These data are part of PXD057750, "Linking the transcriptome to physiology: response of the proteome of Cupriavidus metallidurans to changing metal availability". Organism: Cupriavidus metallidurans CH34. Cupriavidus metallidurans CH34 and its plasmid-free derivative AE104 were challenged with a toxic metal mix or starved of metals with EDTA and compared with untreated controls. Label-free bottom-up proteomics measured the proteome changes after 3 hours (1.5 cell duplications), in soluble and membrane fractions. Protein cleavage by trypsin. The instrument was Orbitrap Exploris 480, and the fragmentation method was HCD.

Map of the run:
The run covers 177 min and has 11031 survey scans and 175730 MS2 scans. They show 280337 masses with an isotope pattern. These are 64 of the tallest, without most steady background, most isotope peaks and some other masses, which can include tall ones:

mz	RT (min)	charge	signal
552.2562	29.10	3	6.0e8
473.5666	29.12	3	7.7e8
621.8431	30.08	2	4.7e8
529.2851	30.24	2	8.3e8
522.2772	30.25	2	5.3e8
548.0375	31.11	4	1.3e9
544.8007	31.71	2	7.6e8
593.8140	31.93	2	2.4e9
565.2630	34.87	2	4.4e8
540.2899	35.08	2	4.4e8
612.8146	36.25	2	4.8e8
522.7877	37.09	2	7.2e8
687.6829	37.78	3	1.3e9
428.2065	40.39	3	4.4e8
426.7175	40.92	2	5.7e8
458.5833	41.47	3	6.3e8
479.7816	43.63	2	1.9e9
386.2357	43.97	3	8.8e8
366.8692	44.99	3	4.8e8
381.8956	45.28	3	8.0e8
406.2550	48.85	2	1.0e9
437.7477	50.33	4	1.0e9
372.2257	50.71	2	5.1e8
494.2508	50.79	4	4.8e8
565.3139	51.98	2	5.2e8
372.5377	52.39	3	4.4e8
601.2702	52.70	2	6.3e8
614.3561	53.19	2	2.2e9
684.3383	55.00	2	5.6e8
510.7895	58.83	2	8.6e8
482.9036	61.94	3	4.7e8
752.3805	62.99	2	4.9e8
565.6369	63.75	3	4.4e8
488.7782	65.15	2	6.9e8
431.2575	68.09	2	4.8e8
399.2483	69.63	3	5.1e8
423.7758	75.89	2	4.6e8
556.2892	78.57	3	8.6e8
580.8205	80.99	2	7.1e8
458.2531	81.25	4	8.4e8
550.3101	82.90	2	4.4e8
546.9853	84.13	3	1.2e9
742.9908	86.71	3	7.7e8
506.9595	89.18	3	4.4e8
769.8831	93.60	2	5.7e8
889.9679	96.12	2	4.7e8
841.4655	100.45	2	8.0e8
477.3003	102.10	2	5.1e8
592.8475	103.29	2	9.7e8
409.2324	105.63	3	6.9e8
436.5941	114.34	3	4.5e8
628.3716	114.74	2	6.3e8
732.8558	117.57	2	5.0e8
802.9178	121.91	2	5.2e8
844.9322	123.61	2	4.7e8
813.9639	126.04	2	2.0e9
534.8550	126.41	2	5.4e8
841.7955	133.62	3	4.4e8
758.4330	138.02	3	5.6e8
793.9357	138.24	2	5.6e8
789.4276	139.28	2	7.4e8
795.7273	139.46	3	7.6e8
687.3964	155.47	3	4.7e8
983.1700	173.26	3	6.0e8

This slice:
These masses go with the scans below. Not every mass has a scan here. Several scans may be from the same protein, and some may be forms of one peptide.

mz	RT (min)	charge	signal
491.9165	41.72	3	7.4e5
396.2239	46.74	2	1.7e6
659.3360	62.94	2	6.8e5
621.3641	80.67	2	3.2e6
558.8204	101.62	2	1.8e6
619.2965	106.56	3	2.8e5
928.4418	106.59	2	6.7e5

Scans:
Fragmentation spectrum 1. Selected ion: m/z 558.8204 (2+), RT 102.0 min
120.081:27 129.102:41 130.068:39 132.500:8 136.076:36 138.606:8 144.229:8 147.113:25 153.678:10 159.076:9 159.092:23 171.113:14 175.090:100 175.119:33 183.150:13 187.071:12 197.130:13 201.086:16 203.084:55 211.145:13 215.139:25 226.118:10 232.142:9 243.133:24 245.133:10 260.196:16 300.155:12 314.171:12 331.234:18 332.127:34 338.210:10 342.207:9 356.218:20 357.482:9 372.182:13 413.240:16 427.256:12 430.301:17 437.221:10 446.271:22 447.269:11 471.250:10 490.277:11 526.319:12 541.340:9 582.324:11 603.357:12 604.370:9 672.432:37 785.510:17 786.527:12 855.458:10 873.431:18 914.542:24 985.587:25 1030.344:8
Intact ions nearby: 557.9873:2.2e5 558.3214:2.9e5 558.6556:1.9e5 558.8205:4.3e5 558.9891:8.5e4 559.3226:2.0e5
Proposed sequence: MAELIEVALK [99%]
Ion assignments: 129.102 is y1-H2O; 147.113 is y1; 175.090 is a2; 203.084 is b2; 260.196 is y2; 300.155 is internal-EVA; 314.171 is internal-AEL; 331.234 is y3; 332.127 is b3; 356.218 is internal-ELI; 413.240 is internal-IEVA; 427.256 is internal-AELI; 430.301 is y4; 541.340 is y5-H2O; 672.432 is y6; 785.510 is y7; 914.542 is y8; 985.587 is y9

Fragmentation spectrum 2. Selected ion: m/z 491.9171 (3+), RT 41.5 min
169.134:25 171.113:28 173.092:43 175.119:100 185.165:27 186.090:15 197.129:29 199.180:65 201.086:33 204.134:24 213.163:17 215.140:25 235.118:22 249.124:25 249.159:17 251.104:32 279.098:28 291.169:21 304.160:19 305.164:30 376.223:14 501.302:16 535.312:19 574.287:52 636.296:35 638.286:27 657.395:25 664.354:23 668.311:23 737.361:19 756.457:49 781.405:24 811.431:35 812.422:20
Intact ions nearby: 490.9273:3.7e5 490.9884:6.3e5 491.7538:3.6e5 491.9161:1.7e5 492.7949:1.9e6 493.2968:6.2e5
Proposed sequence: no confident match

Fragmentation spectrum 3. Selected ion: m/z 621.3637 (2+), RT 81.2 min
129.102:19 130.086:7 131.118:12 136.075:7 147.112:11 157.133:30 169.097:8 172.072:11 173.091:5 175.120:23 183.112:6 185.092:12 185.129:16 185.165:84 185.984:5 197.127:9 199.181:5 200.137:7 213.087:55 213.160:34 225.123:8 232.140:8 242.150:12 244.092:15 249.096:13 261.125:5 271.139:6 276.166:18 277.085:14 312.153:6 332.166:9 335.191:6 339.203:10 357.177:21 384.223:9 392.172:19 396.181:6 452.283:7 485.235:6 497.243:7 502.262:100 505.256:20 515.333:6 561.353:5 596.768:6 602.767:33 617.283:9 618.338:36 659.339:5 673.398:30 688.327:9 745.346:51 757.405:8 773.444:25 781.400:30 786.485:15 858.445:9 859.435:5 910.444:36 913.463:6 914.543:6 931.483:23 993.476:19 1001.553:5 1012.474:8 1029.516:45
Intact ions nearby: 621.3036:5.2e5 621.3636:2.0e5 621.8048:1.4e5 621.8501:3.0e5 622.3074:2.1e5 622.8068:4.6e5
Proposed sequence: LVDQLSAAGLVR [99%]
Ion assignments: 175.120 is y1; 185.165 is a2; 213.160 is b2; 242.150 is internal-AGL; 357.177 is internal-DQL; 515.333 is y5; 673.398 is y7; 786.485 is y8; 914.543 is y9
Likely interfering peptide: ALM[Oxidation]EYLLC[Carbamidomethyl]GR (2+, m/z 621.30): 185.129 is b2; 232.140 is y2; 332.166 is b3; 392.172 is y3; 505.256 is y4; 618.338 is y5; 781.400 is y6; 910.444 is y7

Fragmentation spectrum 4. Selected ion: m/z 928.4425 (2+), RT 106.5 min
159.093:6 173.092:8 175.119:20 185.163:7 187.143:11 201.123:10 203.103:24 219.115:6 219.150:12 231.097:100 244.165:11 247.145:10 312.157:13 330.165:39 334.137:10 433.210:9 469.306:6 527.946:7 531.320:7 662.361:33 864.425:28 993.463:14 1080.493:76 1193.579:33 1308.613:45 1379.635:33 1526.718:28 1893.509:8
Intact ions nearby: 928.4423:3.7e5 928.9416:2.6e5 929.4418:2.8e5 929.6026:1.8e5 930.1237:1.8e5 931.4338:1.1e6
Proposed sequence: TEVFADISESDMAATLR [99%]
Ion assignments: 173.092 is internal-AT; 175.119 is y1; 201.123 is internal-IS; 203.103 is a2; 219.150 is internal-VF-CO; 231.097 is b2; 247.145 is internal-VF; 312.157 is b3-H2O; 330.165 is b3; 334.137 is internal-FAD; 433.210 is internal-VFAD; 531.320 is y5; 662.361 is y6; 864.425 is y8; 993.463 is y9; 1080.493 is y10; 1193.579 is y11; 1308.613 is y12; 1379.635 is y13; 1526.718 is y14

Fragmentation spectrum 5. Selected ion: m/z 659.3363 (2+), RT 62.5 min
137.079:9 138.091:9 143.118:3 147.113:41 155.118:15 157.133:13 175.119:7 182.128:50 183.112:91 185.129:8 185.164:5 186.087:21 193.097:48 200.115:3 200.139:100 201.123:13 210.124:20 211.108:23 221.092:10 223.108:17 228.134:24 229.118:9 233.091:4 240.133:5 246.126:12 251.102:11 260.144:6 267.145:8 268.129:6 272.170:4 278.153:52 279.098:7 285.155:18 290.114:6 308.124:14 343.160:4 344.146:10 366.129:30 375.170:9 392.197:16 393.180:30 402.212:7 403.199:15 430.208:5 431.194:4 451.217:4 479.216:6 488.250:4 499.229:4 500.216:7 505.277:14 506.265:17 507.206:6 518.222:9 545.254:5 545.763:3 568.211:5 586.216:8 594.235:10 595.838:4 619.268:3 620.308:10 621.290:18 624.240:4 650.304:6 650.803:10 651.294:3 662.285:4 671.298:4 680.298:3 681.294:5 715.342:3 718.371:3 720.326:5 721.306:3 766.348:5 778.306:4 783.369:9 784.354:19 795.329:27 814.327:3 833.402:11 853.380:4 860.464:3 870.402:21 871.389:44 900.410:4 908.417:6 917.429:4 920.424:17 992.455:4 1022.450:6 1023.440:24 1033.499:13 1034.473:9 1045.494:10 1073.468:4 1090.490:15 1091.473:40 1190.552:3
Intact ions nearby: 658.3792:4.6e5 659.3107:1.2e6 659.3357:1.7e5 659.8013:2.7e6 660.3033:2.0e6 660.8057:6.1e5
Proposed sequence: ANVLSLTEEGER [90%]
Ion assignments: 175.119 is y1; 186.087 is b2; 267.145 is b3-H2O; 268.129 is b3-NH3; 285.155 is b3; 619.268 is y5; 720.326 is y6; 833.402 is y7; 920.424 is y8; 1033.499 is y9
Likely interfering peptide: QVGYSYDINMK (2+, m/z 659.31): 147.113 is y1; 228.134 is b2; 278.153 is y2; 392.197 is y3; 505.277 is y4; 620.308 is y5; 783.369 is y6; 870.402 is y7; 1090.490 is y9

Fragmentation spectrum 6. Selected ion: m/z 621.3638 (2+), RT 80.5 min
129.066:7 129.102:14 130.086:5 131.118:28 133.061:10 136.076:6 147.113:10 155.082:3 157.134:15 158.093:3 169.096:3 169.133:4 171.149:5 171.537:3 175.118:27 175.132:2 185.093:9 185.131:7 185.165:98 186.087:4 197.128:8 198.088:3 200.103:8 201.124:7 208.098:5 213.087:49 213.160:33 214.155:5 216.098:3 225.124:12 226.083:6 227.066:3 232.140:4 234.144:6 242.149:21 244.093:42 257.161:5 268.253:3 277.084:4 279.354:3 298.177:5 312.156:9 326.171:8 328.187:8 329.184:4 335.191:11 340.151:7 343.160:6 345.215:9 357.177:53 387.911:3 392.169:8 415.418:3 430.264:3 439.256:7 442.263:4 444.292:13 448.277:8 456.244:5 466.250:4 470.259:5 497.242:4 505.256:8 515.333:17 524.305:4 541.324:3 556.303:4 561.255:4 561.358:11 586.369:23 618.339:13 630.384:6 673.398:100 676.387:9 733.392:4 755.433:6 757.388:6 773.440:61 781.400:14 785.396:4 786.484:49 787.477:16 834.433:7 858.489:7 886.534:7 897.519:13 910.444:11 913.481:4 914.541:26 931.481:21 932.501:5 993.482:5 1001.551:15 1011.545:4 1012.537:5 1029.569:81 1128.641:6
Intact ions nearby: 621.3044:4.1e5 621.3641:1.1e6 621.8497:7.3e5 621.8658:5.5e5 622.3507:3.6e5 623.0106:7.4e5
The same precursor as scan 3. Recurring here: that scan's b2, y1, y5, y7, y8 and y9.
Proposed sequence: LVDQLSAAGLVR [99%]
Ion assignments: 129.066 is internal-AG; 158.093 is y1-NH3; 175.118 is y1; 185.165 is a2; 200.103 is internal-AAG; 201.124 is internal-LS; 213.160 is b2; 214.155 is internal-QL-CO; 216.098 is internal-DQ-CO; 242.149 is internal-QL; 244.093 is internal-DQ; 257.161 is y2-NH3; 328.187 is b3; 329.184 is internal-QLS; 343.160 is internal-VDQ; 357.177 is internal-DQL; 444.292 is y4; 456.244 is b4; 515.333 is y5; 556.303 is y11-NH3 2+; 586.369 is y6; 673.398 is y7; 781.400 is b8-NH3; 786.484 is y8; 897.519 is y9-NH3; 914.541 is y9; 1011.545 is y10-H2O; 1012.537 is y10-NH3; 1029.569 is y10; 1128.641 is y11
Likely interfering peptide: ALM[Oxidation]EYLLC[Carbamidomethyl]GR (2+, m/z 621.30): 232.140 is y2; 392.169 is y3; 505.256 is y4; 618.339 is y5; 910.444 is y7

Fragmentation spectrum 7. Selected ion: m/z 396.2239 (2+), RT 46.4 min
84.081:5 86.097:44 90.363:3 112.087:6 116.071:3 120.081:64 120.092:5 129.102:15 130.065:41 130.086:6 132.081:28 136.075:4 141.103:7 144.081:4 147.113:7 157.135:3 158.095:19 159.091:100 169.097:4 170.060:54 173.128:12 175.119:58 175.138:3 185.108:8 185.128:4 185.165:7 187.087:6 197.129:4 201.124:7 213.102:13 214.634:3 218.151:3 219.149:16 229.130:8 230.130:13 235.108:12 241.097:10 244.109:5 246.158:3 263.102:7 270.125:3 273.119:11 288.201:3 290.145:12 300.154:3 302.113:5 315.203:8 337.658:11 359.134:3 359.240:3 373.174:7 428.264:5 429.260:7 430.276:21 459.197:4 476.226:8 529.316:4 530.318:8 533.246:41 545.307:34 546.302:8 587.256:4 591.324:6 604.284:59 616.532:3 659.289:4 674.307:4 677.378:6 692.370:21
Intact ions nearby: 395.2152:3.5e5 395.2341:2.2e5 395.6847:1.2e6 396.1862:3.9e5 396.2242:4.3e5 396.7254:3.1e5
Proposed sequence: VFDALAR [90%]
Ion assignments: 86.097 is Imm-L/I; 112.087 is Imm-R-NH3; 120.081 is Imm-F; 158.095 is y1-NH3; 175.119 is y1; 219.149 is a2; 229.130 is b2-H2O; 246.158 is y2; 300.154 is internal-DAL; 359.240 is y3; 430.276 is y4; 545.307 is y5; 546.302 is b5; 692.370 is y6

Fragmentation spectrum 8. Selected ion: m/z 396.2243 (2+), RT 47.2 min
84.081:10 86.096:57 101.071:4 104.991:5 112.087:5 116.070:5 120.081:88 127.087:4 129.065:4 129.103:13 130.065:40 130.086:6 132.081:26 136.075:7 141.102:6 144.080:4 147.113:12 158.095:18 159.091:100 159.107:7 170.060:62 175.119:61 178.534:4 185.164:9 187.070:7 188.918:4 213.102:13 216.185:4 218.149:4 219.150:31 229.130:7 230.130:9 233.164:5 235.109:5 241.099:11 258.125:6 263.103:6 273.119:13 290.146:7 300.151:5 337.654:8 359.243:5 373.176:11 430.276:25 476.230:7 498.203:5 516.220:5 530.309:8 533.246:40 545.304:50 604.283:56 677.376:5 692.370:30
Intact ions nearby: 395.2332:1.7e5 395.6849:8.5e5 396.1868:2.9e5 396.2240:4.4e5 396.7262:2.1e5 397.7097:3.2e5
The same precursor as scan 7. Shared peaks include that scan's y1, y3, y4, y5 and y6.
Proposed sequence: VFDALAR [85%]
Ion assignments: 86.096 is Imm-L/I; 112.087 is Imm-R-NH3; 120.081 is Imm-F; 158.095 is y1-NH3; 175.119 is y1; 219.150 is a2; 229.130 is b2-H2O; 359.243 is y3; 430.276 is y4; 545.304 is y5; 692.370 is y6

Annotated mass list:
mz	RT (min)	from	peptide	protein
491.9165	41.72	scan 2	not assigned	-
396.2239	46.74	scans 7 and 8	VFDALAR	slyA
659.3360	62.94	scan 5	ANVLSLTEEGER	slyA
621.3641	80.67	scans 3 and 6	LVDQLSAAGLVR	slyA
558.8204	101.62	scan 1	MAELIEVALK	slyA
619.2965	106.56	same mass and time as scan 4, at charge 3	TEVFADISESDMAATLR	slyA
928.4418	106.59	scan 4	TEVFADISESDMAATLR	slyA

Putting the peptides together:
- Scans 1, 3, 4, 5, 6, 7 and 8: 5 peptides of Transcriptional regulator, MarR family, involved in virulence (slyA, Q1LDX0). These scans cover residues 72-83, 93-114 and 118-141 of its 152 residues.